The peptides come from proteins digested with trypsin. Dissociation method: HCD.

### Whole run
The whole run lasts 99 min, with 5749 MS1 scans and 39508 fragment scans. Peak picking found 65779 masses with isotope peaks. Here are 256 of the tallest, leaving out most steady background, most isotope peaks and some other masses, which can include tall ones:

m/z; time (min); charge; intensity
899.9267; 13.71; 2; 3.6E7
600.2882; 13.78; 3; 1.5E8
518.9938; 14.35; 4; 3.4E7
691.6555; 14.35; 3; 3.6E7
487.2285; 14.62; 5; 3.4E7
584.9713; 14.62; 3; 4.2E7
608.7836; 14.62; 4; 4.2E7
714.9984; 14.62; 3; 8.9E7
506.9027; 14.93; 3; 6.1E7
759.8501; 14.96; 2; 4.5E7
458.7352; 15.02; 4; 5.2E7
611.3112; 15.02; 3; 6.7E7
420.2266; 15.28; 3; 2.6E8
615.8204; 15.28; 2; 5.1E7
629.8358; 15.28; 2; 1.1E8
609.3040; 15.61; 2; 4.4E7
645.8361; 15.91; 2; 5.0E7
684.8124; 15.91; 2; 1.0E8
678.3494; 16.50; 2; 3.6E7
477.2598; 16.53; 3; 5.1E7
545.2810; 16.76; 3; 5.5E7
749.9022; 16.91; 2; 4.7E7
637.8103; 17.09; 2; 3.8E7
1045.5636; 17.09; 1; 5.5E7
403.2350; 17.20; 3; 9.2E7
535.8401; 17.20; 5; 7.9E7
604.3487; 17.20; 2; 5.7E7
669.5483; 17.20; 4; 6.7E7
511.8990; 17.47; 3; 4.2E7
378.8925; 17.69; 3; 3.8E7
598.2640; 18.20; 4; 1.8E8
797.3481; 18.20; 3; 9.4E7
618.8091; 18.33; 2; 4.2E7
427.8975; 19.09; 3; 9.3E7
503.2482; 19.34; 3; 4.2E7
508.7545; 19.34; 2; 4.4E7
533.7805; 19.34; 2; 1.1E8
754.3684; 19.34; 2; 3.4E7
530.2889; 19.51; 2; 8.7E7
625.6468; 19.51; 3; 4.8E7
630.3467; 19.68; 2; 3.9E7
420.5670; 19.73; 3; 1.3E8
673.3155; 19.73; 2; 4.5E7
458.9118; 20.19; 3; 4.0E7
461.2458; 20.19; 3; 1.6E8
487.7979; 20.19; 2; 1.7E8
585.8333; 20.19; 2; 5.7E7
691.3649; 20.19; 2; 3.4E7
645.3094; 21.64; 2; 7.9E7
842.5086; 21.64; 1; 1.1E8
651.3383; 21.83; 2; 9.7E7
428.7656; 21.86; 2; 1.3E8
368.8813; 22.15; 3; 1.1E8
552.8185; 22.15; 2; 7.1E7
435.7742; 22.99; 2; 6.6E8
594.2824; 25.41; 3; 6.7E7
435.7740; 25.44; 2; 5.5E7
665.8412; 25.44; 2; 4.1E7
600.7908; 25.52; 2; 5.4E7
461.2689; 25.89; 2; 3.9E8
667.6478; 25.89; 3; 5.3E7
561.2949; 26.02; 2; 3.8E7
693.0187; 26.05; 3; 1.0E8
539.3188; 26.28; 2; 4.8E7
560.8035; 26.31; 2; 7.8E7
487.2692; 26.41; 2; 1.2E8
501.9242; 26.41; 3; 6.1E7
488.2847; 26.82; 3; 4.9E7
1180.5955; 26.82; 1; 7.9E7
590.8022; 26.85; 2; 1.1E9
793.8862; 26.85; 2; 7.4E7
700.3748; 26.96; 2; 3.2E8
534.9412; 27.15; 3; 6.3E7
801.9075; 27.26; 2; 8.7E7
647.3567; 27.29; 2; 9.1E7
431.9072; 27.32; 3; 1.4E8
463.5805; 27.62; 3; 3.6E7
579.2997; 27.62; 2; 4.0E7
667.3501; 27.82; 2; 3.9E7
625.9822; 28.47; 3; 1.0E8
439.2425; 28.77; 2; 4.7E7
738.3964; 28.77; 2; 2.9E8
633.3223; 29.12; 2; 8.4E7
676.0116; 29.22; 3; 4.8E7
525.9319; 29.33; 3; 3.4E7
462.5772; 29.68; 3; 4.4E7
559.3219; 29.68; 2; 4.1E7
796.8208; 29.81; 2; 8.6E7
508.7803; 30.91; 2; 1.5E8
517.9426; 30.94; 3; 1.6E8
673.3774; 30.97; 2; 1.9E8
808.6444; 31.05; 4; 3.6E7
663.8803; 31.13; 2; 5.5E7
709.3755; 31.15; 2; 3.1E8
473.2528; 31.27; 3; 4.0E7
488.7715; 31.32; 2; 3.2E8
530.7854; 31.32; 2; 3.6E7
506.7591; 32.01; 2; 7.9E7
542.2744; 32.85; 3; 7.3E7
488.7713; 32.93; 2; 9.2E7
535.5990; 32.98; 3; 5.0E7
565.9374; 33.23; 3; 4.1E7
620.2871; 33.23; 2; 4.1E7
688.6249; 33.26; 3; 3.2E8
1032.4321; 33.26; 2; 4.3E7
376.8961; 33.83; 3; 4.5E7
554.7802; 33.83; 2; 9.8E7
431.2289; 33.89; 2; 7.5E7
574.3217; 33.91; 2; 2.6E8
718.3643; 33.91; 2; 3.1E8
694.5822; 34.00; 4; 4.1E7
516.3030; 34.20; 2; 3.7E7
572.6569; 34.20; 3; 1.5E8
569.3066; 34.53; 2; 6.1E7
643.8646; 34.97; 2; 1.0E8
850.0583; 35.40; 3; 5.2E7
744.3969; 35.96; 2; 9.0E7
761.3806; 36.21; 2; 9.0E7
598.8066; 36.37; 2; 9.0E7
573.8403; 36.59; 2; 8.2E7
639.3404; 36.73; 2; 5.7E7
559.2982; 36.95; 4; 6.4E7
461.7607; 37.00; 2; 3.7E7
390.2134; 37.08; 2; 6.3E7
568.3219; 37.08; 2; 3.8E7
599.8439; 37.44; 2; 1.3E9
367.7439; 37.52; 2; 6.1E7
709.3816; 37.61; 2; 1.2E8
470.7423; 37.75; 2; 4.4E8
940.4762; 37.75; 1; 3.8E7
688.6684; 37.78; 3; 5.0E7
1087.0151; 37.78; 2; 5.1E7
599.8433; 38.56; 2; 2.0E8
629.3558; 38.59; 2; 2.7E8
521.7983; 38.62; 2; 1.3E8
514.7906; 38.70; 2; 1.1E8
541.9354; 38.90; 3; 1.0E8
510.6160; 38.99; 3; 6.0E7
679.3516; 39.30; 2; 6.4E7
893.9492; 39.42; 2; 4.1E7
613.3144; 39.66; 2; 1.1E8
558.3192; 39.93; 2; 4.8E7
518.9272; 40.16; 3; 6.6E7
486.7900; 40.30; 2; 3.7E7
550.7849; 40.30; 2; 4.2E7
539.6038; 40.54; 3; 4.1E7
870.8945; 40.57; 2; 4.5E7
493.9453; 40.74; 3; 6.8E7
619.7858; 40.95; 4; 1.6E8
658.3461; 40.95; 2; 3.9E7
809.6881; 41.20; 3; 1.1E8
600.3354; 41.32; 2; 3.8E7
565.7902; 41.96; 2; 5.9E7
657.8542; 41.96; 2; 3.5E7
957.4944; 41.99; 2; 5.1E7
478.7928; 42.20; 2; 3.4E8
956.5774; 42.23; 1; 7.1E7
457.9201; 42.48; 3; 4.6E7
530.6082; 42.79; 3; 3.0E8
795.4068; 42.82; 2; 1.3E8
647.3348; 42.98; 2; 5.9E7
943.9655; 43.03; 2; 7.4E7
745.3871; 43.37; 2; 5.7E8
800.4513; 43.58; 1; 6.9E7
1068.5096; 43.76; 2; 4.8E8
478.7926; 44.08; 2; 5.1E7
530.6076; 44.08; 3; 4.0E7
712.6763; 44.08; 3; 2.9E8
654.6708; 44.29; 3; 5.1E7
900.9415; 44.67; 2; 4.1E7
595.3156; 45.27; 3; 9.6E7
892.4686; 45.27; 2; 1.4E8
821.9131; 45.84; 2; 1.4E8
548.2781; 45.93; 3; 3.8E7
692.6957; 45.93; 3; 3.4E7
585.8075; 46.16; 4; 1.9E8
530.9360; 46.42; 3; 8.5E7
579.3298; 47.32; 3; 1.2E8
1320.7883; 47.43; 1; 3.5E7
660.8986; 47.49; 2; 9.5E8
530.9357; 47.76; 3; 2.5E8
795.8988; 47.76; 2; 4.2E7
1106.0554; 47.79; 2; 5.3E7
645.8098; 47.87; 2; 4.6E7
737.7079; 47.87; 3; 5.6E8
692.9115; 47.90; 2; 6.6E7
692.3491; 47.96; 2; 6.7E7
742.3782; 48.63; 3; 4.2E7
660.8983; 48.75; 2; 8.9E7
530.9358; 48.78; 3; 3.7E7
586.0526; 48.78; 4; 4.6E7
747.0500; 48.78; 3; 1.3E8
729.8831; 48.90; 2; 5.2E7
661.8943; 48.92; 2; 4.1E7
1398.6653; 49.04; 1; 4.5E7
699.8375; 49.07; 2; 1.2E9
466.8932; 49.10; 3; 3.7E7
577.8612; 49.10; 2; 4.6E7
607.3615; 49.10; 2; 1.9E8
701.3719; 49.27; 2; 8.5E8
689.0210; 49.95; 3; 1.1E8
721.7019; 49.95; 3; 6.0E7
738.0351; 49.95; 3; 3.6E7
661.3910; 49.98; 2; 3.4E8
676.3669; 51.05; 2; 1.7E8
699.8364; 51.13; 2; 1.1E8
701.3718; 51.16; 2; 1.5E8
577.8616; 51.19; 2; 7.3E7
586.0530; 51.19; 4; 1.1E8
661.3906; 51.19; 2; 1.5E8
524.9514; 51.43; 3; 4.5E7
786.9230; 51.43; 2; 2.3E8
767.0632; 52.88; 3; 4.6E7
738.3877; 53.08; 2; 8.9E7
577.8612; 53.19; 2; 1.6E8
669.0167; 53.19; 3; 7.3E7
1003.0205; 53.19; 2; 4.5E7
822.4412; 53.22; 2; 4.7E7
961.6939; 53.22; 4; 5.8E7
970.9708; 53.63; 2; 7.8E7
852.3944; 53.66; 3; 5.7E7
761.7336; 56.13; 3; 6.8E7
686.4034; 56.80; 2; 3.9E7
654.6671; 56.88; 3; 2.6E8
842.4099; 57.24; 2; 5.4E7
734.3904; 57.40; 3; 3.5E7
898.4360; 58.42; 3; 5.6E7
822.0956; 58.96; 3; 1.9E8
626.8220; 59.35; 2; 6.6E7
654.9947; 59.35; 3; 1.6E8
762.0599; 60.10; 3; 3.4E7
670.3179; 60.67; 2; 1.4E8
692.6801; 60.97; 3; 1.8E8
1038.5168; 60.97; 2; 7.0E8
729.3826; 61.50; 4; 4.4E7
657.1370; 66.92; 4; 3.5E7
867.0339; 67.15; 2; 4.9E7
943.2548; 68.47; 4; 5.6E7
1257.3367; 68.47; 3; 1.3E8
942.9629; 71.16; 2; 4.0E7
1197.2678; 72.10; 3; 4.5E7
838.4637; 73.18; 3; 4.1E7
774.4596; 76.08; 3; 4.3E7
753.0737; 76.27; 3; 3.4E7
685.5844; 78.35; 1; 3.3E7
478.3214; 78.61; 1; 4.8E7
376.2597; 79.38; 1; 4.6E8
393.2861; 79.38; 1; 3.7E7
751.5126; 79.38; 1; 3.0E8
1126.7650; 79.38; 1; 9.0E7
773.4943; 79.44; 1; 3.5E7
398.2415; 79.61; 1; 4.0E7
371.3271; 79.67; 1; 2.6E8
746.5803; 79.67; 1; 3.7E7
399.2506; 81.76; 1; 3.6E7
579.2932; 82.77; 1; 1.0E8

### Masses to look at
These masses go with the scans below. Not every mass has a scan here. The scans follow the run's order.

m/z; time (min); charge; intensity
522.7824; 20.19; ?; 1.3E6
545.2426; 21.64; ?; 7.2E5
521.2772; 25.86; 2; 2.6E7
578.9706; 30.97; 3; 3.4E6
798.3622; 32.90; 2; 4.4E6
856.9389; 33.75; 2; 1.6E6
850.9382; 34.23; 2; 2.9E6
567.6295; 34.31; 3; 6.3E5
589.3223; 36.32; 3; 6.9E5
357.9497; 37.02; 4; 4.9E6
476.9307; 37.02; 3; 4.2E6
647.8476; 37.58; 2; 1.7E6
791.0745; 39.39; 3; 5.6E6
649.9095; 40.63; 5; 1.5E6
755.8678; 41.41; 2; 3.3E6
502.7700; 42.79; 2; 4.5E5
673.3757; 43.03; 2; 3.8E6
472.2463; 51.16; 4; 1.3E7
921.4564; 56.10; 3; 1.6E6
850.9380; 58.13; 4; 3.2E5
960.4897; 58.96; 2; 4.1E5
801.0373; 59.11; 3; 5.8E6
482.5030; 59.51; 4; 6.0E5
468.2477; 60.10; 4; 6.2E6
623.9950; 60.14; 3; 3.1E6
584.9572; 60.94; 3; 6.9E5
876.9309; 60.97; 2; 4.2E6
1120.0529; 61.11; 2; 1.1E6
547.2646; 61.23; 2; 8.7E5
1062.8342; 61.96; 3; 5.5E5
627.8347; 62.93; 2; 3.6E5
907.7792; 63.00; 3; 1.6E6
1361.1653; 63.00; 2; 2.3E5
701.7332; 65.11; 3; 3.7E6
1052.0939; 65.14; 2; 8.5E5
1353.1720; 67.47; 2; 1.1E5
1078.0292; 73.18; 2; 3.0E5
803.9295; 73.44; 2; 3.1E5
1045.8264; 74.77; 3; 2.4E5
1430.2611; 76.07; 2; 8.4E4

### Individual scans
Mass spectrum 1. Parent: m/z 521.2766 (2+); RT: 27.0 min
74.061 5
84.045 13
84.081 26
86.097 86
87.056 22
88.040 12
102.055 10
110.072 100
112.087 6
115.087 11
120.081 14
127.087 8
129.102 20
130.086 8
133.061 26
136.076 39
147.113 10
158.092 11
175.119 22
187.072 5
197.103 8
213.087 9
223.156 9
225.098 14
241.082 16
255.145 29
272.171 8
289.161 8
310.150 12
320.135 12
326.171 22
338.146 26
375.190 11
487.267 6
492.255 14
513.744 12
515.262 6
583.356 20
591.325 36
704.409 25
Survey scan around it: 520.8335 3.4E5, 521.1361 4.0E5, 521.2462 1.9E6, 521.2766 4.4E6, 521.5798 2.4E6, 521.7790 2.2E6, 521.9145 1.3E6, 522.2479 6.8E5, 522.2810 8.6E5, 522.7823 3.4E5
Proposed peptide: [Acetyl]-ASHIVGYPR 99%
Peak identities:
| m/z | ion |
|---|---|
| 86.10 | immonium L/I |
| 110.07 | immonium H |
| 112.09 | immonium R-NH3 |
| 136.08 | immonium Y |
| 158.09 | y1-NH3 |
| 175.12 | y1 |
| 197.10 | int SH-CO |
| 225.10 | int SH |
| 255.15 | y2-NH3 |
| 272.17 | y2 |
| 310.15 | a3 |
| 320.14 | b3-H2O |
| 338.15 | b3 |
| 492.26 | y4 |
| 591.33 | y5 |
| 704.41 | y6 |

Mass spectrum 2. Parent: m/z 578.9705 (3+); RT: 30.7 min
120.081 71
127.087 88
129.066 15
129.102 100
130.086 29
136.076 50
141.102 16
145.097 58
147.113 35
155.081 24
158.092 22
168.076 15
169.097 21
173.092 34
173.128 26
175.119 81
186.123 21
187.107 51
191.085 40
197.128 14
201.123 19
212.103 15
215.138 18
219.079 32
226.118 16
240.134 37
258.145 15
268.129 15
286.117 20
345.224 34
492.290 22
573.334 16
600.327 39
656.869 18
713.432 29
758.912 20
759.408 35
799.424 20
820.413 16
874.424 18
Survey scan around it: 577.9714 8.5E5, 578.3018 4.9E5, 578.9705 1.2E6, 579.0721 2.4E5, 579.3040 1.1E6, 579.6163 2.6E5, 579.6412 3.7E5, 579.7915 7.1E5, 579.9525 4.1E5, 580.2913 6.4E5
Proposed peptide: MSGFLSENRPVQTLR 85%
Peak identities:
| m/z | ion |
|---|---|
| 120.08 | immonium F |
| 158.09 | y1-NH3 |
| 175.12 | y1 |
| 186.12 | y3-H2O^2 |
| 191.09 | a2 |
| 219.08 | b2 |
| 492.29 | y8^2 |
| 600.33 | y10^2 |
| 656.87 | y11^2 |
| 713.43 | y6 |
| 758.91 | y13^2 |
| 759.41 | y13^2 13C |

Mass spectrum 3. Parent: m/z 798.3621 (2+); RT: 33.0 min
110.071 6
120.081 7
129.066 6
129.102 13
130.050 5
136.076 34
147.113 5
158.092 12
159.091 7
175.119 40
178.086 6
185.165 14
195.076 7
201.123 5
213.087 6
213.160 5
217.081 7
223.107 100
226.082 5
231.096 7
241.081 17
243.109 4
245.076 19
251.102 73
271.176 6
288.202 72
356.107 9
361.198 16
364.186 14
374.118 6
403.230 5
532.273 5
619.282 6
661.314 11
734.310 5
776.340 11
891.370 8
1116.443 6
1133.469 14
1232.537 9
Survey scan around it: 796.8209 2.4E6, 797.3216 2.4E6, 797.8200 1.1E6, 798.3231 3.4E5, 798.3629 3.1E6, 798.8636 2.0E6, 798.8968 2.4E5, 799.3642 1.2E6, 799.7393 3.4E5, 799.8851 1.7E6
Proposed peptide: SYLVNQDDEEDLR 99%
Peak identities:
| m/z | ion |
|---|---|
| 136.08 | immonium Y |
| 158.09 | y1-NH3 |
| 175.12 | y1 |
| 185.17 | int LV-CO |
| 213.16 | int LV |
| 217.08 | int DE-CO |
| 223.11 | a2 |
| 243.11 | int NQ |
| 245.08 | int DE |
| 251.10 | b2 |
| 271.18 | y2-NH3 |
| 288.20 | y2 |
| 356.11 | int DEE-H2O |
| 364.19 | b3 |
| 374.12 | int DEE |
| 403.23 | y3 |
| 532.27 | y4 |
| 661.31 | y5 |
| 776.34 | y6 |
| 891.37 | y7 |
| 1116.44 | y9-NH3 |
| 1133.47 | y9 |
| 1232.54 | y10 |

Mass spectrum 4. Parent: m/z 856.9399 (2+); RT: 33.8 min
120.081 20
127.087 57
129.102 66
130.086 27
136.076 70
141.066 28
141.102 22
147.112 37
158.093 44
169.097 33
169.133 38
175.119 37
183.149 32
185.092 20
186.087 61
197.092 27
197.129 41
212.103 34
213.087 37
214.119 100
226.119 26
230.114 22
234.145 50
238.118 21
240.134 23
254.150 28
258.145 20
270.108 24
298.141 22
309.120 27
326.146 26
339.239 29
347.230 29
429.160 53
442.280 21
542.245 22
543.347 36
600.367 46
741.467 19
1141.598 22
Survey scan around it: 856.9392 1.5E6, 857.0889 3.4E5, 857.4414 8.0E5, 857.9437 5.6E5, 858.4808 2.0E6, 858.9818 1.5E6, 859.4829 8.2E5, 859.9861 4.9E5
Proposed peptide: VNAGTEPDTDLGPVISK 90%
Peak identities:
| m/z | ion |
|---|---|
| 129.10 | y1-H2O |
| 130.09 | y1-NH3 |
| 147.11 | y1 |
| 197.09 | b2-NH3 |
| 212.10 | int AGT-H2O |
| 214.12 | b2 |
| 230.11 | int AGT |
| 234.15 | y2 |
| 254.15 | int GPV |
| 347.23 | y3 |
| 429.16 | int PDTD |
| 542.25 | int PDTDL |
| 543.35 | y5 |
| 600.37 | y6 |
| 1141.60 | y11 |

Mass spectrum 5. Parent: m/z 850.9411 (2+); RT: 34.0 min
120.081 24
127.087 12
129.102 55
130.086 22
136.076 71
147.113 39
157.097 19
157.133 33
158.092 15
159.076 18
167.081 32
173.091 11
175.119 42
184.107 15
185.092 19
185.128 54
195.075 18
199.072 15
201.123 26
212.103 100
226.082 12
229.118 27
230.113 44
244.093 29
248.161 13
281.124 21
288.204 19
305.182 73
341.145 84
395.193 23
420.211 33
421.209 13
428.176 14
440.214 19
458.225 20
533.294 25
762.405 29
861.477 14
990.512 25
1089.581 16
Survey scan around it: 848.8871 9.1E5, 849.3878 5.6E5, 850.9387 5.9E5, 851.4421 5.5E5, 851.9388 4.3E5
Proposed peptide: IASPNEVEVTQLDGTK 99%
Peak identities:
| m/z | ion |
|---|---|
| 129.10 | y1-H2O |
| 130.09 | y1-NH3 |
| 147.11 | y1 |
| 157.13 | a2 |
| 185.13 | b2 |
| 248.16 | y2 |
| 305.18 | y3 |
| 341.15 | int PNE |
| 420.21 | y4 |
| 428.18 | int SPNE |
| 440.21 | int PNEV |
| 458.23 | int EVTQ |
| 533.29 | y5 |
| 762.41 | y7 |
| 861.48 | y8 |
| 990.51 | y9 |
| 1089.58 | y10 |

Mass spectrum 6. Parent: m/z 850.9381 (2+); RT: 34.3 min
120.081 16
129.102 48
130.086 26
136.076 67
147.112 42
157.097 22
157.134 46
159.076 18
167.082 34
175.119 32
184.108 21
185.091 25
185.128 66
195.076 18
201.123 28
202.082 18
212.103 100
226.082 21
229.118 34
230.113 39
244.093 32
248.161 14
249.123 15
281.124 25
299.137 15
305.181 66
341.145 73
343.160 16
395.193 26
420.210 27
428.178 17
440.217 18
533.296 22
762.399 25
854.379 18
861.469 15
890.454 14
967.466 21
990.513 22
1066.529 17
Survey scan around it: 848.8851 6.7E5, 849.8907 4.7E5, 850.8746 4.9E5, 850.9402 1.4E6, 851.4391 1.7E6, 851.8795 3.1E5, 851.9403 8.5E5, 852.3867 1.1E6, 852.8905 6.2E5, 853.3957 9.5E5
The same precursor as scan 5 and at about the same time. Recurring here: scan 5's y1, y2, y3, y4, y5, y7, y8 and y9.
Proposed peptide: IASPNEVEVTQLDGTK 99%
Peak identities:
| m/z | ion |
|---|---|
| 129.10 | y1-H2O |
| 130.09 | y1-NH3 |
| 147.11 | y1 |
| 157.13 | a2 |
| 185.13 | b2 |
| 248.16 | y2 |
| 281.12 | int SPN-H2O |
| 299.14 | int SPN |
| 305.18 | y3 |
| 341.15 | int PNE |
| 343.16 | int NEV |
| 420.21 | y4 |
| 428.18 | int SPNE |
| 440.22 | int PNEV |
| 533.30 | y5 |
| 762.40 | y7 |
| 861.47 | y8 |
| 990.51 | y9 |

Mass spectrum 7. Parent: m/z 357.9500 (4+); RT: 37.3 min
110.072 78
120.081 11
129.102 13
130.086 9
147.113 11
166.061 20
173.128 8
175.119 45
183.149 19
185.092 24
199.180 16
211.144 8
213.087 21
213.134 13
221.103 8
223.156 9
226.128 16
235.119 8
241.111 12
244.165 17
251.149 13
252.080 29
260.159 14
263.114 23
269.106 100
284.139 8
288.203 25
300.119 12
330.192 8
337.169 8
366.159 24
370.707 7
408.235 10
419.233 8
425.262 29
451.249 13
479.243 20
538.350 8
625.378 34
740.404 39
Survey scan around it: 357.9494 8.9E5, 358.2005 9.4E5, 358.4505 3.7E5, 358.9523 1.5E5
Proposed peptide: MHPLLPDSLHLR 99%
Peak identities:
| m/z | ion |
|---|---|
| 110.07 | immonium H |
| 175.12 | y1 |
| 183.15 | int PL-CO |
| 185.09 | int PD-CO |
| 211.14 | int PL |
| 213.09 | int PD |
| 213.13 | y3^2 |
| 223.16 | int LH-CO |
| 235.12 | int HP |
| 241.11 | a2 |
| 251.15 | int LH |
| 269.11 | b2 |
| 288.20 | y2 |
| 300.12 | int PDS |
| 366.16 | b3 |
| 370.71 | y6^2 |
| 408.24 | y3-NH3 |
| 419.23 | y7^2 |
| 425.26 | y3 |
| 451.25 | a4 |
| 479.24 | b4 |
| 538.35 | y4 |
| 625.38 | y5 |
| 740.40 | y6 |

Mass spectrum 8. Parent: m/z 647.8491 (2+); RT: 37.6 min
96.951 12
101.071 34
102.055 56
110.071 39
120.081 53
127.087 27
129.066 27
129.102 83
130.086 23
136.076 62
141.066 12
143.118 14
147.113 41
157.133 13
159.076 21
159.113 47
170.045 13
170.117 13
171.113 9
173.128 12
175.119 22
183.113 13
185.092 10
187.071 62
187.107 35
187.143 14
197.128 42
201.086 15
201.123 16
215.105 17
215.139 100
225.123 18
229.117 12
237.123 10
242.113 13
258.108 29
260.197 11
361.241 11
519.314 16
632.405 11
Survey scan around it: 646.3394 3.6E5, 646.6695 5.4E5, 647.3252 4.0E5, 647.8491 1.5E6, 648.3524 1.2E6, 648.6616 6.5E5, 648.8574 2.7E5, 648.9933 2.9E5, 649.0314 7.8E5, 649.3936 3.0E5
Proposed peptide: EIGEAYLGTTIK 90%
Peak identities:
| m/z | ion |
|---|---|
| 102.06 | a1 |
| 129.10 | y1-H2O |
| 130.09 | y1-NH3 |
| 136.08 | immonium Y |
| 147.11 | y1 |
| 215.14 | a2 |
| 225.12 | b2-H2O |
| 258.11 | int GEA |
| 260.20 | y2 |
| 361.24 | y3 |
| 519.31 | y5 |
| 632.41 | y6 |

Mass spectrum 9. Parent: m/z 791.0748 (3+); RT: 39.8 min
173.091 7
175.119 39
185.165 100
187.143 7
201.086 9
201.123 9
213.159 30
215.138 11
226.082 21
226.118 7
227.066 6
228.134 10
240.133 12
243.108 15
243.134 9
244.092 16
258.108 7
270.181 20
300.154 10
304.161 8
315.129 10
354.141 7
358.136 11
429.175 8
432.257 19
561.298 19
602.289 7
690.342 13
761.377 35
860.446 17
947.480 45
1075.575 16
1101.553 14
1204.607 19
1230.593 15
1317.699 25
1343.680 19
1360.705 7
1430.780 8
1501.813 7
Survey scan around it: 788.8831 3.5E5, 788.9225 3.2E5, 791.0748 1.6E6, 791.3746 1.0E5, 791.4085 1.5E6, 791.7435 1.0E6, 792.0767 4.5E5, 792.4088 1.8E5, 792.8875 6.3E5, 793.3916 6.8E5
Proposed peptide: no reliable match

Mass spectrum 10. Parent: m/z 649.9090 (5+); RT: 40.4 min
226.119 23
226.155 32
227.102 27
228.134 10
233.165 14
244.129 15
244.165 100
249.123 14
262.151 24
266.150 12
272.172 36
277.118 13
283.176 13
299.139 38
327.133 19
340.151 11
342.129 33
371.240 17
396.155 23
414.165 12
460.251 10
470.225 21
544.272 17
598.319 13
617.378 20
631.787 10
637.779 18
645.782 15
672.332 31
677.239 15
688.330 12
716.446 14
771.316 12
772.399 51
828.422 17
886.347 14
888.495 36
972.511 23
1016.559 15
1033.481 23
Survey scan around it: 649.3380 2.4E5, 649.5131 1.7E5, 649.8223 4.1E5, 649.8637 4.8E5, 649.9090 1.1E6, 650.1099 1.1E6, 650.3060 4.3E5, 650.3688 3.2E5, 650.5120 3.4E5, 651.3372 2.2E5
Proposed peptide: KPEDWDDKEFIPDPEDKKPEGYDDIPK 90%
Peak identities:
| m/z | ion |
|---|---|
| 226.16 | b2 |
| 227.10 | b4-NH3^2 |
| 244.17 | y2 |
| 342.13 | int PED |
| 470.23 | b4 |
| 544.27 | y14^3 |
| 598.32 | int PEDKK |
| 645.78 | b10^2 |
| 677.24 | int PEGYDD |
| 771.32 | b6 |
| 886.35 | b7 |
| 1033.48 | y9 |

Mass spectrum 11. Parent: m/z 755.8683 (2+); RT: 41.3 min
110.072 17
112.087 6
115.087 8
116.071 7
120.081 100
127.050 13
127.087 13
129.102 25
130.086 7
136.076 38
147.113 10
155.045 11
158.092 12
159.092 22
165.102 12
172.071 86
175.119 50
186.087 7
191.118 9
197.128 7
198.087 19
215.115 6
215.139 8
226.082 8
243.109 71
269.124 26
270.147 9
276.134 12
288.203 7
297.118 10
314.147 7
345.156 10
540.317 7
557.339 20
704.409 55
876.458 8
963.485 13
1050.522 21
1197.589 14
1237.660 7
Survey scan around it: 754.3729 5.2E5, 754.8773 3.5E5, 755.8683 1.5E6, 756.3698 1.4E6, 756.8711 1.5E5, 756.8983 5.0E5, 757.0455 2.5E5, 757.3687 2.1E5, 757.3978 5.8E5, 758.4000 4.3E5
Proposed peptide: GNAAFSSGDFPTAIR 99%
Peak identities:
| m/z | ion |
|---|---|
| 112.09 | immonium R-NH3 |
| 120.08 | immonium F |
| 155.05 | b2-NH3 |
| 158.09 | y1-NH3 |
| 172.07 | b2 |
| 175.12 | y1 |
| 186.09 | int NA |
| 215.12 | a3 |
| 226.08 | b3-NH3 |
| 243.11 | b3 |
| 270.15 | int PTA |
| 288.20 | y2 |
| 297.12 | b4-NH3 |
| 314.15 | b4 |
| 540.32 | y5-NH3 |
| 557.34 | y5 |
| 704.41 | y6 |
| 876.46 | y8 |
| 963.49 | y9 |
| 1050.52 | y10 |
| 1197.59 | y11 |

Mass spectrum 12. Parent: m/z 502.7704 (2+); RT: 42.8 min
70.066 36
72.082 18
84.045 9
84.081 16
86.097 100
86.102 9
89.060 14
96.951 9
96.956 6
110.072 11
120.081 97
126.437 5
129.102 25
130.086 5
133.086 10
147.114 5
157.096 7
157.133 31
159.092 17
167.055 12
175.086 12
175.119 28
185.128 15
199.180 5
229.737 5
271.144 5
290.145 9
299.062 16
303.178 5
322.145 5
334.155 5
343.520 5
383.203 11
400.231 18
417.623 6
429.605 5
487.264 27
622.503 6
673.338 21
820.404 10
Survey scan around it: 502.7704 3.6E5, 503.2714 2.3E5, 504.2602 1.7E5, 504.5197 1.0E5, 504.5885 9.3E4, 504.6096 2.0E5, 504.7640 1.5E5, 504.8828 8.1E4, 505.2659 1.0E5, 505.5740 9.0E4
Proposed peptide: ALFWSPAGR 99%
Peak identities:
| m/z | ion |
|---|---|
| 70.07 | immonium P |
| 86.10 | immonium L/I |
| 120.08 | immonium F |
| 157.13 | a2 |
| 159.09 | immonium W |
| 175.12 | y1 |
| 185.13 | b2 |
| 303.18 | y3 |
| 334.16 | int FW |
| 383.20 | y4-NH3 |
| 400.23 | y4 |
| 487.26 | y5 |
| 673.34 | y6 |
| 820.40 | y7 |

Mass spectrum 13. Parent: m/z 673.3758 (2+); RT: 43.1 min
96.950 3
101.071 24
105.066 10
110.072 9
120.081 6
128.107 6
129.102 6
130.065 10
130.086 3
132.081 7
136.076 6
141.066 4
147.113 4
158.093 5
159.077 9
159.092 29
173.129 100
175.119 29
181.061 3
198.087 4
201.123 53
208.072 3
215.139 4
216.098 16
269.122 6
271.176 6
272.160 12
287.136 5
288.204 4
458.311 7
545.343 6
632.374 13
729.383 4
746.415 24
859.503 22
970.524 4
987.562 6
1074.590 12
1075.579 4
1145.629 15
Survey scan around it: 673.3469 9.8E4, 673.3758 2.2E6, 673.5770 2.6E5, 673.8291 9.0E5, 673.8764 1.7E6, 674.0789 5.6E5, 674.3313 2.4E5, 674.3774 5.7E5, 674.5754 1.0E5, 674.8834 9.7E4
Proposed peptide: SIASQLNSSGLLR 99%
Peak identities:
| m/z | ion |
|---|---|
| 101.07 | immonium Q |
| 141.07 | int AS-H2O |
| 158.09 | y1-NH3 |
| 159.08 | int AS |
| 173.13 | a2 |
| 175.12 | y1 |
| 198.09 | int SQ-H2O |
| 201.12 | b2 |
| 216.10 | int SQ |
| 271.18 | y2-NH3 |
| 272.16 | b3 |
| 287.14 | int ASQ |
| 288.20 | y2 |
| 458.31 | y4 |
| 545.34 | y5 |
| 632.37 | y6 |
| 729.38 | y7-NH3 |
| 746.42 | y7 |
| 859.50 | y8 |
| 970.52 | y9-NH3 |
| 987.56 | y9 |
| 1074.59 | y10 |
| 1145.63 | y11 |

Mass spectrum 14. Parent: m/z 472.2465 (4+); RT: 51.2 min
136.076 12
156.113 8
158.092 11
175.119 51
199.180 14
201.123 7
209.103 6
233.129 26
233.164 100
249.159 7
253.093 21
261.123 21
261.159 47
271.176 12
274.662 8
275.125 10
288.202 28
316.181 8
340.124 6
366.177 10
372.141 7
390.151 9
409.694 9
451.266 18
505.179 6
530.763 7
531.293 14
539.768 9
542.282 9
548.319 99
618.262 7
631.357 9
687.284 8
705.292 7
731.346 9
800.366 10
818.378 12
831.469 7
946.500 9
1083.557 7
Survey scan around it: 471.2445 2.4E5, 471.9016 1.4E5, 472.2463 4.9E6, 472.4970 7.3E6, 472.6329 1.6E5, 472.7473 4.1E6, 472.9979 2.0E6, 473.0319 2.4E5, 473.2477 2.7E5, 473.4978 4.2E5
Proposed peptide: LFLLDHHDSIM[Oxidation]PYLR 85%
Peak identities:
| m/z | ion |
|---|---|
| 136.08 | immonium Y |
| 158.09 | y1-NH3 |
| 175.12 | y1 |
| 201.12 | int SI |
| 233.13 | int PY-CO |
| 233.16 | a2 |
| 253.09 | int DH |
| 261.12 | int PY |
| 261.16 | b2 |
| 271.18 | y2-NH3 |
| 274.66 | y4^2 |
| 275.13 | int HH |
| 288.20 | y2 |
| 340.12 | int HDS |
| 366.18 | int LDH |
| 390.15 | int DHH |
| 451.27 | y3 |
| 505.18 | int DHHD |
| 530.76 | b9-H2O^2 |
| 531.29 | y4-NH3 |
| 539.77 | b9^2 |
| 548.32 | y4 |
| 631.36 | y5-CH4SO |
| 831.47 | y7-CH4SO |
| 946.50 | y8-CH4SO |
| 1083.56 | y9-CH4SO |

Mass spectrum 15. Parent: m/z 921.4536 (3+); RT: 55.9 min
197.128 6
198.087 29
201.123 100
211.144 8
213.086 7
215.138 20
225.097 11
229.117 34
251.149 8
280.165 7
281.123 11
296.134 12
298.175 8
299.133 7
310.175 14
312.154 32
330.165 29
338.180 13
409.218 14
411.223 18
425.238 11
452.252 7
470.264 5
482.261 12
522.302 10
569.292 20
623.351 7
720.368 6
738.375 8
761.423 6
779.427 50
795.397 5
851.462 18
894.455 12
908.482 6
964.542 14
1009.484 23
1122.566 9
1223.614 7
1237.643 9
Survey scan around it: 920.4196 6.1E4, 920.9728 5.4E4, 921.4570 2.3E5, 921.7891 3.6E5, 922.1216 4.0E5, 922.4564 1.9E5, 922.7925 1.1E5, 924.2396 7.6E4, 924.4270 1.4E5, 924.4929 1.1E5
Proposed peptide: none found

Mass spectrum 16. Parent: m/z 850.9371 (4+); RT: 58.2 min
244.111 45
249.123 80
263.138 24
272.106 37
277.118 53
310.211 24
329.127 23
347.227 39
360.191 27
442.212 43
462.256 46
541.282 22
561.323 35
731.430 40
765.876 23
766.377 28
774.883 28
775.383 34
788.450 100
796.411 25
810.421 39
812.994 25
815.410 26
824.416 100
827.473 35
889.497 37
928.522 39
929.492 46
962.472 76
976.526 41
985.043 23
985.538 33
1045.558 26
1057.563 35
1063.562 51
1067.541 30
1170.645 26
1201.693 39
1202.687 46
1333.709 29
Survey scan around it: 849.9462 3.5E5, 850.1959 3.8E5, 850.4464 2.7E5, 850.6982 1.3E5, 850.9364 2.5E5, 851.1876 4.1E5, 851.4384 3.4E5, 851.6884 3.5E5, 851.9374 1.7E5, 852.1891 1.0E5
Proposed peptide: FEPC[Carbamidomethyl]GLIQLQGM[Oxidation]RYGVVPIC[Carbamidomethyl]SSTGGLVDTVK as its M+3 isotope 80%
Peak identities:
| m/z | ion |
|---|---|
| 249.12 | a2 |
| 277.12 | b2 |
| 310.21 | int VPI |
| 347.23 | y3 |
| 462.26 | y4 |
| 541.28 | int PC[Carbamidomethyl]GLI |
| 561.32 | y5 |
| 731.43 | y7 |
| 788.45 | y8 |
| 889.50 | y9 |
| 976.53 | y10 |
| 1045.56 | y11-H2O |
| 1063.56 | y11 |

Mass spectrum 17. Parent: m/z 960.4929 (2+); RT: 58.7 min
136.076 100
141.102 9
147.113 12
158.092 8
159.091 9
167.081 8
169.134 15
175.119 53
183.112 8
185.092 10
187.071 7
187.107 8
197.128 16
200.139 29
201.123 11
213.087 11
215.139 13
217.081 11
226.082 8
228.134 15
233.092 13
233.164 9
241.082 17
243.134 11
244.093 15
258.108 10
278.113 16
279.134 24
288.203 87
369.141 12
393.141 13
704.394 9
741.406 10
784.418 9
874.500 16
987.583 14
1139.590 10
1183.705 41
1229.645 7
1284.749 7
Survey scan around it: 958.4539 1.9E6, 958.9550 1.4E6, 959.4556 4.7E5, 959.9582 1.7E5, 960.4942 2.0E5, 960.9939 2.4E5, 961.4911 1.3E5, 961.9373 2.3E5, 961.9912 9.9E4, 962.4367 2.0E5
Proposed peptide: YNDQDTPVIAVSLTDIR 99%
Peak identities:
| m/z | ion |
|---|---|
| 136.08 | immonium Y |
| 158.09 | y1-NH3 |
| 169.13 | int PV-CO |
| 175.12 | y1 |
| 183.11 | int SL-H2O |
| 187.11 | int VS |
| 197.13 | int PV |
| 201.12 | int SL |
| 215.14 | int LT |
| 217.08 | int DT |
| 244.09 | int DQ |
| 278.11 | b2 |
| 288.20 | y2 |
| 393.14 | b3 |
| 704.39 | y6 |
| 874.50 | y8 |
| 987.58 | y9 |
| 1183.71 | y11 |
| 1284.75 | y12 |

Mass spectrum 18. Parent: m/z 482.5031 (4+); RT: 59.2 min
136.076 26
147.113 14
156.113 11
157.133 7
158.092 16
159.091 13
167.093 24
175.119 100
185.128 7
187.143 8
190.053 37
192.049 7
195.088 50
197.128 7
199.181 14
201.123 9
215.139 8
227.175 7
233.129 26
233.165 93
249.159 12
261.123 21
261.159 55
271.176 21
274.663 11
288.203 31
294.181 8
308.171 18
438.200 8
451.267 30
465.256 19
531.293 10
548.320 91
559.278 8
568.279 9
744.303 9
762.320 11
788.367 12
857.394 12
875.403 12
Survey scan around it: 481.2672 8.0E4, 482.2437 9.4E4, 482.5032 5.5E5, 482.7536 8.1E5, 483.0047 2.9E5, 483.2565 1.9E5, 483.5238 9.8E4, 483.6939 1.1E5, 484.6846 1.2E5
Proposed peptide: LFLLDHH[Carbamidomethyl]DSIMPYLR 15%; LFLLDH[Carbamidomethyl]HDSIMPYLR 15%; LFLLDHHD[Carbamidomethyl]SIMPYLR 5%
The doubt is over which residue is modified.
Peak identities for the leading candidate:
| m/z | ion |
|---|---|
| 136.08 | immonium Y |
| 158.09 | y1-NH3 |
| 175.12 | y1 |
| 199.18 | int LL-CO |
| 201.12 | int SI |
| 227.18 | int LL |
| 233.13 | int PY-CO |
| 233.17 | a2 |
| 261.12 | int PY |
| 261.16 | b2 |
| 271.18 | y2-NH3 |
| 274.66 | y4^2 |
| 288.20 | y2 |
| 451.27 | y3 |
| 531.29 | y4-NH3 |
| 548.32 | y4 |
| 559.28 | b9-H2O^2 |
| 568.28 | b9^2 |

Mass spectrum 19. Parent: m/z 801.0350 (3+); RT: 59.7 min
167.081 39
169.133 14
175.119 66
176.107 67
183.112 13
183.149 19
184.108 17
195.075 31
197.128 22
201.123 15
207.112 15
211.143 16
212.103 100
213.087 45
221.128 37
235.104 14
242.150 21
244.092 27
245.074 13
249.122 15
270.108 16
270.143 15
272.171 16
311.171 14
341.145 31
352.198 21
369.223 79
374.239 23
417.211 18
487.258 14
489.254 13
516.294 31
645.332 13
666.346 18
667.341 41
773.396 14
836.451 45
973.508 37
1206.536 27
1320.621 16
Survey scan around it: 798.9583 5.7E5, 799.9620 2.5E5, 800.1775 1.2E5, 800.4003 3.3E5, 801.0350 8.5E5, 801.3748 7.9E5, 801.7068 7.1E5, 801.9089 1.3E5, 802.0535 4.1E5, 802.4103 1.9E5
Proposed peptide: FTPNEFDSFDEVHGLYEGGIK 90%
Peak identities:
| m/z | ion |
|---|---|
| 221.13 | a2 |
| 249.12 | b2 |
| 374.24 | y4 |
| 487.26 | y9^2 |
| 666.35 | y6 |
| 836.45 | y8 |
| 973.51 | y9 |

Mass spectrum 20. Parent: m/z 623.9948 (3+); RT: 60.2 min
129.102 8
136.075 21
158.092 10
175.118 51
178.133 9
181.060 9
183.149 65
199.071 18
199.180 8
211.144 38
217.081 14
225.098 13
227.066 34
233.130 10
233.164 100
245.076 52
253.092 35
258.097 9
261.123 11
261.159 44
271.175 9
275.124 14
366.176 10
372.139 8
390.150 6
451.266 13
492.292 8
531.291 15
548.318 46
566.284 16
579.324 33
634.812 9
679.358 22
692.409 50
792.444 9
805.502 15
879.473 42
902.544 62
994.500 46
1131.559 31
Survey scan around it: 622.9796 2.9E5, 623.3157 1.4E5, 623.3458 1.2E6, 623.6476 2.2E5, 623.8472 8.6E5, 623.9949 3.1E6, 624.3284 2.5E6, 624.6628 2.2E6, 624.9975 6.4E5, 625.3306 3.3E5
Against scan 14, the neutral mass is about 15.99 Da lighter. Shared peaks include scan 14's b2, y1, y3 and y4.
Proposed peptide: LFLLDHHDSIMPYLR 95%
Peak identities:
| m/z | ion |
|---|---|
| 136.08 | immonium Y |
| 158.09 | y1-NH3 |
| 175.12 | y1 |
| 225.10 | int DH-CO |
| 233.13 | int PY-CO |
| 233.16 | a2 |
| 253.09 | int DH |
| 261.12 | int PY |
| 261.16 | b2 |
| 271.18 | y2-NH3 |
| 275.12 | int HH |
| 366.18 | int LDH |
| 390.15 | int DHH |
| 451.27 | y3 |
| 531.29 | y4-NH3 |
| 548.32 | y4 |
| 566.28 | y9^2 |
| 634.81 | y10^2 |
| 679.36 | y5 |
| 792.44 | y6 |
| 879.47 | y7 |
| 994.50 | y8 |
| 1131.56 | y9 |
Likely also present: EDVPIISFIGR, charge 2, m/z 623.35; its peaks: b2 245.08, y4 492.29, y5 579.32, y6 692.41, y8 902.54

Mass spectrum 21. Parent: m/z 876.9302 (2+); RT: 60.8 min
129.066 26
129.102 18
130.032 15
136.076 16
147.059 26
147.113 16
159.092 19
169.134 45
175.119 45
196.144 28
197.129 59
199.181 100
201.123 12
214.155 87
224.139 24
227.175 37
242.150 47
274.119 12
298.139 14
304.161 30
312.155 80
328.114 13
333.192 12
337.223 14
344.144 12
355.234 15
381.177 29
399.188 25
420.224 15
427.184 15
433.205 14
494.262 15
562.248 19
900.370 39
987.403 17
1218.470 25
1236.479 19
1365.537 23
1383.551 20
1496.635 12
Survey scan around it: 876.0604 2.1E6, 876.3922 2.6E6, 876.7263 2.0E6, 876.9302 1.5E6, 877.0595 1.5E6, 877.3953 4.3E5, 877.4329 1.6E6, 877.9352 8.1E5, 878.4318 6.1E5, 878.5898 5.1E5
Proposed peptide: QIILNC[Carbamidomethyl]MAQNFSWK 90%
Peak identities:
| m/z | ion |
|---|---|
| 129.10 | y1-H2O |
| 147.11 | y1 |
| 159.09 | immonium W |
| 214.16 | a2 |
| 224.14 | b2-H2O |
| 242.15 | b2 |
| 333.19 | y2 |
| 337.22 | b3-H2O |
| 355.23 | b3 |
| 420.22 | y3 |

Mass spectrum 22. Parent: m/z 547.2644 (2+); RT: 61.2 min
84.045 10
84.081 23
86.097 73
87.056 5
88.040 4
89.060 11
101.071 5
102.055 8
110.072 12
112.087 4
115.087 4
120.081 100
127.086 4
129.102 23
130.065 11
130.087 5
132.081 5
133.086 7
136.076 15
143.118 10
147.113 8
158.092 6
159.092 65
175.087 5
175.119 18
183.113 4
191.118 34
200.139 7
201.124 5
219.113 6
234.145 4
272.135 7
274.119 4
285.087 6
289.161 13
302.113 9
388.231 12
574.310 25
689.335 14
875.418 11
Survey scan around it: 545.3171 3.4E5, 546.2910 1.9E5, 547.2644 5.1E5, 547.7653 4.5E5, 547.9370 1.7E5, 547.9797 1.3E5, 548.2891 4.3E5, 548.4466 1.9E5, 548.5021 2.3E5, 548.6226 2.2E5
Proposed peptide: AFWDWVGGR 99%
Peak identities:
| m/z | ion |
|---|---|
| 88.04 | immonium D |
| 112.09 | immonium R-NH3 |
| 120.08 | immonium F |
| 158.09 | y1-NH3 |
| 159.09 | immonium W |
| 175.12 | y1 |
| 191.12 | a2 |
| 219.11 | b2 |
| 272.14 | y3-NH3 |
| 274.12 | int WD-CO |
| 289.16 | y3 |
| 302.11 | int WD |
| 388.23 | y4 |
| 574.31 | y5 |
| 689.34 | y6 |
| 875.42 | y7 |

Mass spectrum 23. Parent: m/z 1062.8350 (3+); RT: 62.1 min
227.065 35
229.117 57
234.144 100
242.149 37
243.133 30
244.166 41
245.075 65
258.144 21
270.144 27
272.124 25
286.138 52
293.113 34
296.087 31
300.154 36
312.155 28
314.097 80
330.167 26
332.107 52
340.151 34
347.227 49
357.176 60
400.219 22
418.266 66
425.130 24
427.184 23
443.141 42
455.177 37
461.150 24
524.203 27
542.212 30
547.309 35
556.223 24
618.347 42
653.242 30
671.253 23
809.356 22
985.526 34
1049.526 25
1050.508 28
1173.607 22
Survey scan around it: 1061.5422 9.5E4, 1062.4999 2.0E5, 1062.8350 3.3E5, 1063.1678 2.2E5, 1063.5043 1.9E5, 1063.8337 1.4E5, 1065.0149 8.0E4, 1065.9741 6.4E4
Proposed peptide: EVEDSELADVAAVSAGNNHEVGNM[Oxidation]IAEALSK as its M+1 isotope 35%; EVEDSELADVAAVSAGNN[Deamidated]HEVGNM[Oxidation]IAEALSK 10%; EVEDSELADVAAVSAGN[Deamidated]NHEVGNM[Oxidation]IAEALSK 10%
Peak identities for the leading candidate:
| m/z | ion |
|---|---|
| 229.12 | b2 |
| 234.14 | y2 |
| 242.15 | int VAA |
| 258.14 | int AVS |
| 272.12 | int AEA |
| 286.14 | int ADV |
| 300.15 | int LAD |
| 314.10 | int EDS-H2O |
| 330.17 | a3 |
| 332.11 | int EDS |
| 340.15 | b3-H2O |
| 347.23 | y3 |
| 357.18 | int ADVA |
| 418.27 | y4 |
| 455.18 | b4-H2O |
| 461.15 | int EDSE |
| 542.21 | b5-H2O |
| 547.31 | y5 |
| 618.35 | y6 |
| 671.25 | b6-H2O |
| 985.53 | y10-CH4SO |
| 1049.53 | y10 |

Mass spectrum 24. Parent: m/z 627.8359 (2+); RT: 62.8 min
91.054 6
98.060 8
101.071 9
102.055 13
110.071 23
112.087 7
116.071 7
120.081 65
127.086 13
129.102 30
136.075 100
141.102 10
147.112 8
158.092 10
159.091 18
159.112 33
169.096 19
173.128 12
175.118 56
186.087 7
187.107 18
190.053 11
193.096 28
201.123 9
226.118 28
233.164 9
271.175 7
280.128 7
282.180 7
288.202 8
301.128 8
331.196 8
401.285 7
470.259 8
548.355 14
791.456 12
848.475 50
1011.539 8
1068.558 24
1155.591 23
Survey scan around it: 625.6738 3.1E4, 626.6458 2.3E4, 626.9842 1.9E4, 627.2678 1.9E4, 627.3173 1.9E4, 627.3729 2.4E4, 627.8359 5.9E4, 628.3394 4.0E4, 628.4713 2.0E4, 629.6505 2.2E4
Proposed peptide: VSGYGGWFLLR 99%
Peak identities:
| m/z | ion |
|---|---|
| 112.09 | immonium R-NH3 |
| 120.08 | immonium F |
| 136.08 | immonium Y |
| 158.09 | y1-NH3 |
| 159.09 | immonium W |
| 159.11 | a2 |
| 169.10 | b2-H2O |
| 175.12 | y1 |
| 187.11 | b2 |
| 226.12 | b3-H2O |
| 271.18 | y2-NH3 |
| 288.20 | y2 |
| 301.13 | int GGW |
| 401.29 | y3 |
| 548.36 | y4 |
| 791.46 | y6 |
| 848.48 | y7 |
| 1011.54 | y8 |
| 1068.56 | y9 |
| 1155.59 | y10 |

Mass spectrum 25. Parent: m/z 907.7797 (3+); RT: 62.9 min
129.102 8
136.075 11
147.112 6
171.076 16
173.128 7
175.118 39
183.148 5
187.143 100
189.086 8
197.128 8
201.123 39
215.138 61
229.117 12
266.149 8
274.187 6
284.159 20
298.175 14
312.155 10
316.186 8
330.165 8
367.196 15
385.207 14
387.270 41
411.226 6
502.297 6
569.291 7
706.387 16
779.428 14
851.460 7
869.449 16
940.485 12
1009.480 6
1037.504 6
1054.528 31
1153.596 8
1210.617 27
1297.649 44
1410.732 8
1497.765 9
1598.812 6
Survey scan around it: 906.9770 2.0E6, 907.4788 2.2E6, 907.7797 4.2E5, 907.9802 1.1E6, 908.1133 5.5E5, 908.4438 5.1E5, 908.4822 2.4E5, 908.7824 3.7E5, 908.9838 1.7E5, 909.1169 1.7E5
Proposed peptide: DITLASHLIGDM[Oxidation]SGATIDDPLSATYK 90%
Peak identities:
| m/z | ion |
|---|---|
| 129.10 | y1-H2O |
| 136.08 | immonium Y |
| 147.11 | y1 |
| 201.12 | a2 |
| 229.12 | b2 |
| 312.16 | b3-H2O |
| 330.17 | b3 |
| 411.23 | y3 |
| 569.29 | y5 |
| 779.43 | y7 |
| 851.46 | b8 |
| 1009.48 | y9 |
Likely also present: TLTSLSGVNAYGFDLVR, charge 2, m/z 906.98; its peaks: y1 175.12, b2 215.14, y2 274.19, b3 316.19, y3 387.27, y4 502.30, y6 706.39, y7 869.45, y8 940.49, y9 1054.53, y10 1153.60, y11 1210.62, y12 1297.65, y13 1410.73, y14 1497.77, y15 1598.81

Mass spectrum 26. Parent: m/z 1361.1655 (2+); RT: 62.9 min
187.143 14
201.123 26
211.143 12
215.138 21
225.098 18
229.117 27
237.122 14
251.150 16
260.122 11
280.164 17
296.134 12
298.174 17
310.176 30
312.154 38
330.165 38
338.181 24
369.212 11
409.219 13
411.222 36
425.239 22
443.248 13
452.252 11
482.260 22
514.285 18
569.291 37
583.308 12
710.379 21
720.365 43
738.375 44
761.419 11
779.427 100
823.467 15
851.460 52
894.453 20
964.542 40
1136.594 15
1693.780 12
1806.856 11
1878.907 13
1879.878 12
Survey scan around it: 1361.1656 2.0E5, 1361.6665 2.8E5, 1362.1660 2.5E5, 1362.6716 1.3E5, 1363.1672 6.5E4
The same neutral mass as scan 25, in a different charge state and at about the same time. The peaks in common include that scan's b2, b3, b8, y3, y5 and y7.
Proposed peptide: DITLASHLIGDM[Oxidation]SGATIDDPLSATYK 99%
Peak identities:
| m/z | ion |
|---|---|
| 187.14 | int IT-CO |
| 201.12 | a2 |
| 211.14 | int PL |
| 215.14 | int IT |
| 225.10 | int SH |
| 229.12 | b2 |
| 251.15 | int HL |
| 260.12 | int SAT |
| 280.16 | int PLS-H2O |
| 296.13 | int ASH |
| 298.17 | int PLS |
| 310.18 | y2 |
| 312.15 | b3-H2O |
| 330.17 | b3 |
| 338.18 | int SHL |
| 369.21 | int PLSA |
| 409.22 | int LASH |
| 411.22 | y3 |
| 425.24 | b4-H2O |
| 443.25 | b4 |
| 482.26 | y4 |
| 514.29 | b5 |
| 569.29 | y5 |
| 583.31 | b6-H2O |
| 710.38 | a7 |
| 720.37 | b7-H2O |
| 738.38 | b7 |
| 761.42 | y7-H2O |
| 779.43 | y7 |
| 823.47 | a8 |
| 851.46 | b8 |
| 894.45 | y8 |
| 964.54 | b9 |
| 1136.59 | b11 |
| 1693.78 | y17-CH4SO |
| 1878.91 | b19-CH4SO |

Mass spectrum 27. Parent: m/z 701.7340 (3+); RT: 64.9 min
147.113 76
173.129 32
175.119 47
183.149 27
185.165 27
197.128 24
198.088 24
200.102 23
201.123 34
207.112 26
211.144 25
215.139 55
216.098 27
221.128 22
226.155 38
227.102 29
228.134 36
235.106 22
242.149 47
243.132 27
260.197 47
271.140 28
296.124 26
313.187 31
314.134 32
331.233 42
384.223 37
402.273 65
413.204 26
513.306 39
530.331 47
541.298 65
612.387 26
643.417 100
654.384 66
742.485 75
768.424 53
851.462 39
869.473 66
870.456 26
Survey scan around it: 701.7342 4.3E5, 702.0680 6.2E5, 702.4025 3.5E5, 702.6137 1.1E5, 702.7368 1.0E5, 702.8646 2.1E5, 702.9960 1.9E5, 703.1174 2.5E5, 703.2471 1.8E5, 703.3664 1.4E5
Proposed peptide: IGAAAAAFYHQFILRAAAIK 85%
Peak identities:
| m/z | ion |
|---|---|
| 147.11 | y1 |
| 200.10 | int GAA |
| 242.15 | b3 |
| 260.20 | y2 |
| 271.14 | int GAAA |
| 313.19 | b4 |
| 331.23 | y3 |
| 384.22 | b5 |
| 402.27 | y4 |
| 612.39 | y6-NH3 |
| 742.49 | y7 |
| 851.46 | b16^2 |

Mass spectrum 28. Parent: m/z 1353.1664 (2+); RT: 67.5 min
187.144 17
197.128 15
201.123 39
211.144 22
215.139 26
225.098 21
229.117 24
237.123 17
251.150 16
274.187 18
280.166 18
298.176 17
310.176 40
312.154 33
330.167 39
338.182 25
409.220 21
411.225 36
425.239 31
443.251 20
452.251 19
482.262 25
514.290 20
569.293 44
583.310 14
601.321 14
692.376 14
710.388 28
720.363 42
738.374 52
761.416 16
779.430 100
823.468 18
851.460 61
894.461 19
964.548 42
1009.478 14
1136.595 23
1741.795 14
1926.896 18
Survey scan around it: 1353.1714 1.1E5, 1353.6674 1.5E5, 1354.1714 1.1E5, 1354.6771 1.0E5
Compared with scan 26, this peptide measures about 16.00 Da lighter. Shared peaks include scan 26's b9, b11, y2, y3, y4, y5, y7 and y8.
Proposed peptide: DITLASHLIGDMSGATIDDPLSATYK 99%
Peak identities:
| m/z | ion |
|---|---|
| 187.14 | int IT-CO |
| 197.13 | int IT-H2O |
| 201.12 | a2 |
| 211.14 | int PL |
| 215.14 | int IT |
| 225.10 | int SH |
| 229.12 | b2 |
| 251.15 | int HL |
| 280.17 | int PLS-H2O |
| 298.18 | int PLS |
| 310.18 | y2 |
| 312.15 | b3-H2O |
| 330.17 | b3 |
| 338.18 | int SHL |
| 409.22 | int LASH |
| 411.23 | y3 |
| 425.24 | b4-H2O |
| 443.25 | b4 |
| 482.26 | y4 |
| 514.29 | b5 |
| 569.29 | y5 |
| 583.31 | b6-H2O |
| 601.32 | b6 |
| 710.39 | a7 |
| 720.36 | b7-H2O |
| 738.37 | b7 |
| 761.42 | y7-H2O |
| 779.43 | y7 |
| 823.47 | a8 |
| 851.46 | b8 |
| 894.46 | y8 |
| 964.55 | b9 |
| 1009.48 | y9 |
| 1136.60 | b11 |
| 1741.80 | y17 |
| 1926.90 | b19 |

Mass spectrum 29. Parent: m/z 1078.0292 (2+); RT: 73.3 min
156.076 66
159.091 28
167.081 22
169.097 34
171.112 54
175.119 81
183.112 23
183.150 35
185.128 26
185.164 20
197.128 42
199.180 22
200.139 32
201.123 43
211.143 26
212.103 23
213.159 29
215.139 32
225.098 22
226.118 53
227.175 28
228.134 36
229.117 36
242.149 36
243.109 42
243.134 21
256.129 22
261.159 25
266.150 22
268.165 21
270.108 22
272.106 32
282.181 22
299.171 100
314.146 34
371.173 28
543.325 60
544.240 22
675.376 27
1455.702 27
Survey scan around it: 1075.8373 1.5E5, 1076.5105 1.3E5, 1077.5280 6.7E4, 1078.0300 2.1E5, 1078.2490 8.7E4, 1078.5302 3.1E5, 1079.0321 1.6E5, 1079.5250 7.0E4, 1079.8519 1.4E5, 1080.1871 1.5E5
Proposed peptide: GIQVYESLISSLSSFTEASH 90%
Peak identities:
| m/z | ion |
|---|---|
| 156.08 | y1 |
| 171.11 | b2 |
| 225.10 | y2-H2O |
| 243.11 | y2 |
| 299.17 | b3 |
| 314.15 | y3 |
| 544.24 | y5 |

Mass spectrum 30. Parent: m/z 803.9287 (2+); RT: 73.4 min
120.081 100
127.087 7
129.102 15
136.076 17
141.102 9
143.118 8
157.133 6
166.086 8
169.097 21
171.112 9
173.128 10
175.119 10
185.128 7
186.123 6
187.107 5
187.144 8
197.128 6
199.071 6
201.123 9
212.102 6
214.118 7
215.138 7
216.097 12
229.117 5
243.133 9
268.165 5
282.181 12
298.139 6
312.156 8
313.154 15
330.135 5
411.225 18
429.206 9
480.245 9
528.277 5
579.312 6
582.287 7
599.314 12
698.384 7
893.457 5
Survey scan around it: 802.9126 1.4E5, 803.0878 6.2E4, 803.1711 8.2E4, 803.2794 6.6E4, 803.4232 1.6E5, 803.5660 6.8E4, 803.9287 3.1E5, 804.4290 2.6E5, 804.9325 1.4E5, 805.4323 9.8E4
Proposed peptide: AVSQNVVPALESVFF 85%
Peak identities:
| m/z | ion |
|---|---|
| 120.08 | immonium F |
| 143.12 | a2 |
| 166.09 | y1 |
| 171.11 | b2 |
| 268.17 | int VPA |
| 282.18 | int PAL |
| 313.15 | y2 |
| 411.23 | int PALE |
| 429.21 | int VSQN |
| 582.29 | b6-NH3 |
| 599.31 | b6 |
| 698.38 | b7 |

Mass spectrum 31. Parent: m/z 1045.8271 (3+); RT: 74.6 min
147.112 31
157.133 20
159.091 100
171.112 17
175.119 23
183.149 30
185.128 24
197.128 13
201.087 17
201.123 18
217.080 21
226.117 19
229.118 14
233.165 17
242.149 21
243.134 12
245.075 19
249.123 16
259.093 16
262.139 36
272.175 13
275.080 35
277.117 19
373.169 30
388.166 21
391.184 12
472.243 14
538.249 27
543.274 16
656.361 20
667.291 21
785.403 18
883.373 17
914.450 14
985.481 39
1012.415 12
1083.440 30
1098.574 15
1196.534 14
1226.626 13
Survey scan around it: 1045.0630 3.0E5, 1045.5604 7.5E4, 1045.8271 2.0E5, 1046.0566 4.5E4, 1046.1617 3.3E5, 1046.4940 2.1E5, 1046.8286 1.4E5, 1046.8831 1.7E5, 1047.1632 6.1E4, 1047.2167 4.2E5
Proposed peptide: KVEDAIEEAIQWLDGNQLAETDEFEDK 99%
Peak identities:
| m/z | ion |
|---|---|
| 147.11 | y1 |
| 157.13 | int AI-CO |
| 159.09 | immonium W |
| 185.13 | int AI |
| 201.09 | int EA |
| 201.12 | int VE-CO |
| 217.08 | int TD |
| 229.12 | int VE |
| 242.15 | int IQ |
| 243.13 | int IE |
| 245.08 | int ED |
| 249.12 | int EF-CO |
| 259.09 | int EE |
| 262.14 | y2 |
| 277.12 | int EF |
| 373.17 | y3-H2O |
| 391.18 | y3 |
| 472.24 | b4 |
| 538.25 | y4 |
| 543.27 | b5 |
| 656.36 | b6 |
| 667.29 | y5 |
| 785.40 | b7 |
| 883.37 | y7 |
| 914.45 | b8 |
| 985.48 | b9 |
| 1012.42 | y8 |
| 1083.44 | y9 |
| 1098.57 | b10 |
| 1196.53 | y10 |
| 1226.63 | b11 |

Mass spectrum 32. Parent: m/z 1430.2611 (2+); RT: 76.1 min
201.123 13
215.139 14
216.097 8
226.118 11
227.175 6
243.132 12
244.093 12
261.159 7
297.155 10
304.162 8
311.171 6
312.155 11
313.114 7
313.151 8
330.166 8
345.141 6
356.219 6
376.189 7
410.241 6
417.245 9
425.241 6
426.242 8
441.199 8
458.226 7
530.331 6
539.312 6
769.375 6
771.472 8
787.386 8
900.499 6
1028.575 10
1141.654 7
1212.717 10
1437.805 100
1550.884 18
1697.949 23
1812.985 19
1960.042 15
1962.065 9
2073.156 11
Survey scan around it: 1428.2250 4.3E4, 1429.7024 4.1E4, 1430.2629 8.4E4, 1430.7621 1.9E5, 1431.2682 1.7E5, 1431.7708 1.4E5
Proposed peptide: LTDQSLELFDFLPQAIQEQLLLER 99%
Peak identities:
| m/z | ion |
|---|---|
| 201.12 | int SL |
| 215.14 | b2 |
| 216.10 | int QS |
| 226.12 | int PQ |
| 227.18 | int LL |
| 243.13 | int LE |
| 244.09 | int DQ |
| 261.16 | int LF |
| 297.16 | int PQA |
| 304.16 | y2 |
| 312.16 | b3-H2O |
| 330.17 | b3 |
| 345.14 | int TDQ |
| 356.22 | int LEL |
| 376.19 | int LFD |
| 410.24 | int LPQA |
| 417.25 | y3 |
| 441.20 | b4-NH3 |
| 458.23 | b4 |
| 530.33 | y4 |
| 769.38 | b7-H2O |
| 771.47 | y6 |
| 787.39 | b7 |
| 1028.58 | y8 |
| 1141.65 | y9 |
| 1437.81 | y12 |
| 1550.88 | y13 |
| 1697.95 | y14 |
| 1812.99 | y15 |
| 2073.16 | y17 |

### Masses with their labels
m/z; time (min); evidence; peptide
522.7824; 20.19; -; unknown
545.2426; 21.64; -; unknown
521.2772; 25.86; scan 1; [Acetyl]-ASHIVGYPR
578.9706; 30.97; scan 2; MSGFLSENRPVQTLR
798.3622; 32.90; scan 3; SYLVNQDDEEDLR
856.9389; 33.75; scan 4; VNAGTEPDTDLGPVISK
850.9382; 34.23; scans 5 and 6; IASPNEVEVTQLDGTK
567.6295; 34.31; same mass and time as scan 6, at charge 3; IASPNEVEVTQLDGTK
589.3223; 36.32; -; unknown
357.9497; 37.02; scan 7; MHPLLPDSLHLR
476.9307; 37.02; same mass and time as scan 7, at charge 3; MHPLLPDSLHLR
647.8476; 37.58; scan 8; EIGEAYLGTTIK
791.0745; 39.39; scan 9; unknown
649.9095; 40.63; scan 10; KPEDWDDKEFIPDPEDKKPEGYDDIPK
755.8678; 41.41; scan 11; GNAAFSSGDFPTAIR
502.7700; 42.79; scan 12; ALFWSPAGR
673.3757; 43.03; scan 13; SIASQLNSSGLLR
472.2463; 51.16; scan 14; LFLLDHHDSIM[Oxidation]PYLR
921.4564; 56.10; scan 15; unknown
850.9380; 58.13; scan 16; FEPC[Carbamidomethyl]GLIQLQGM[Oxidation]RYGVVPIC[Carbamidomethyl]SSTGGLVDTVK as its M+3 isotope (uncertain)
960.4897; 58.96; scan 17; YNDQDTPVIAVSLTDIR
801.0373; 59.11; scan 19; FTPNEFDSFDEVHGLYEGGIK
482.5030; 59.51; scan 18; LFLLDHH[Carbamidomethyl]DSIMPYLR (only a guess)
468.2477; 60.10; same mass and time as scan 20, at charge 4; LFLLDHHDSIMPYLR
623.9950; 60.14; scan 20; LFLLDHHDSIMPYLR
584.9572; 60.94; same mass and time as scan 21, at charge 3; QIILNC[Carbamidomethyl]MAQNFSWK
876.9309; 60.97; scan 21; QIILNC[Carbamidomethyl]MAQNFSWK
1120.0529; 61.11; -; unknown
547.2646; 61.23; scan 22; AFWDWVGGR
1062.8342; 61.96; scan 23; EVEDSELADVAAVSAGNNHEVGNM[Oxidation]IAEALSK as its M+1 isotope (only a guess)
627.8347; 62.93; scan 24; VSGYGGWFLLR
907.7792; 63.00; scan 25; DITLASHLIGDM[Oxidation]SGATIDDPLSATYK
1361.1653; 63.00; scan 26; DITLASHLIGDM[Oxidation]SGATIDDPLSATYK
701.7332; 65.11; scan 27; IGAAAAAFYHQFILRAAAIK
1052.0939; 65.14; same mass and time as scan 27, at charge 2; IGAAAAAFYHQFILRAAAIK
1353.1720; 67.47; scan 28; DITLASHLIGDMSGATIDDPLSATYK
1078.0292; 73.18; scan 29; GIQVYESLISSLSSFTEASH
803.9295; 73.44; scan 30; AVSQNVVPALESVFF
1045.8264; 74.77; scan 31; KVEDAIEEAIQWLDGNQLAETDEFEDK
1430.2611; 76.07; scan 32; LTDQSLELFDFLPQAIQEQLLLER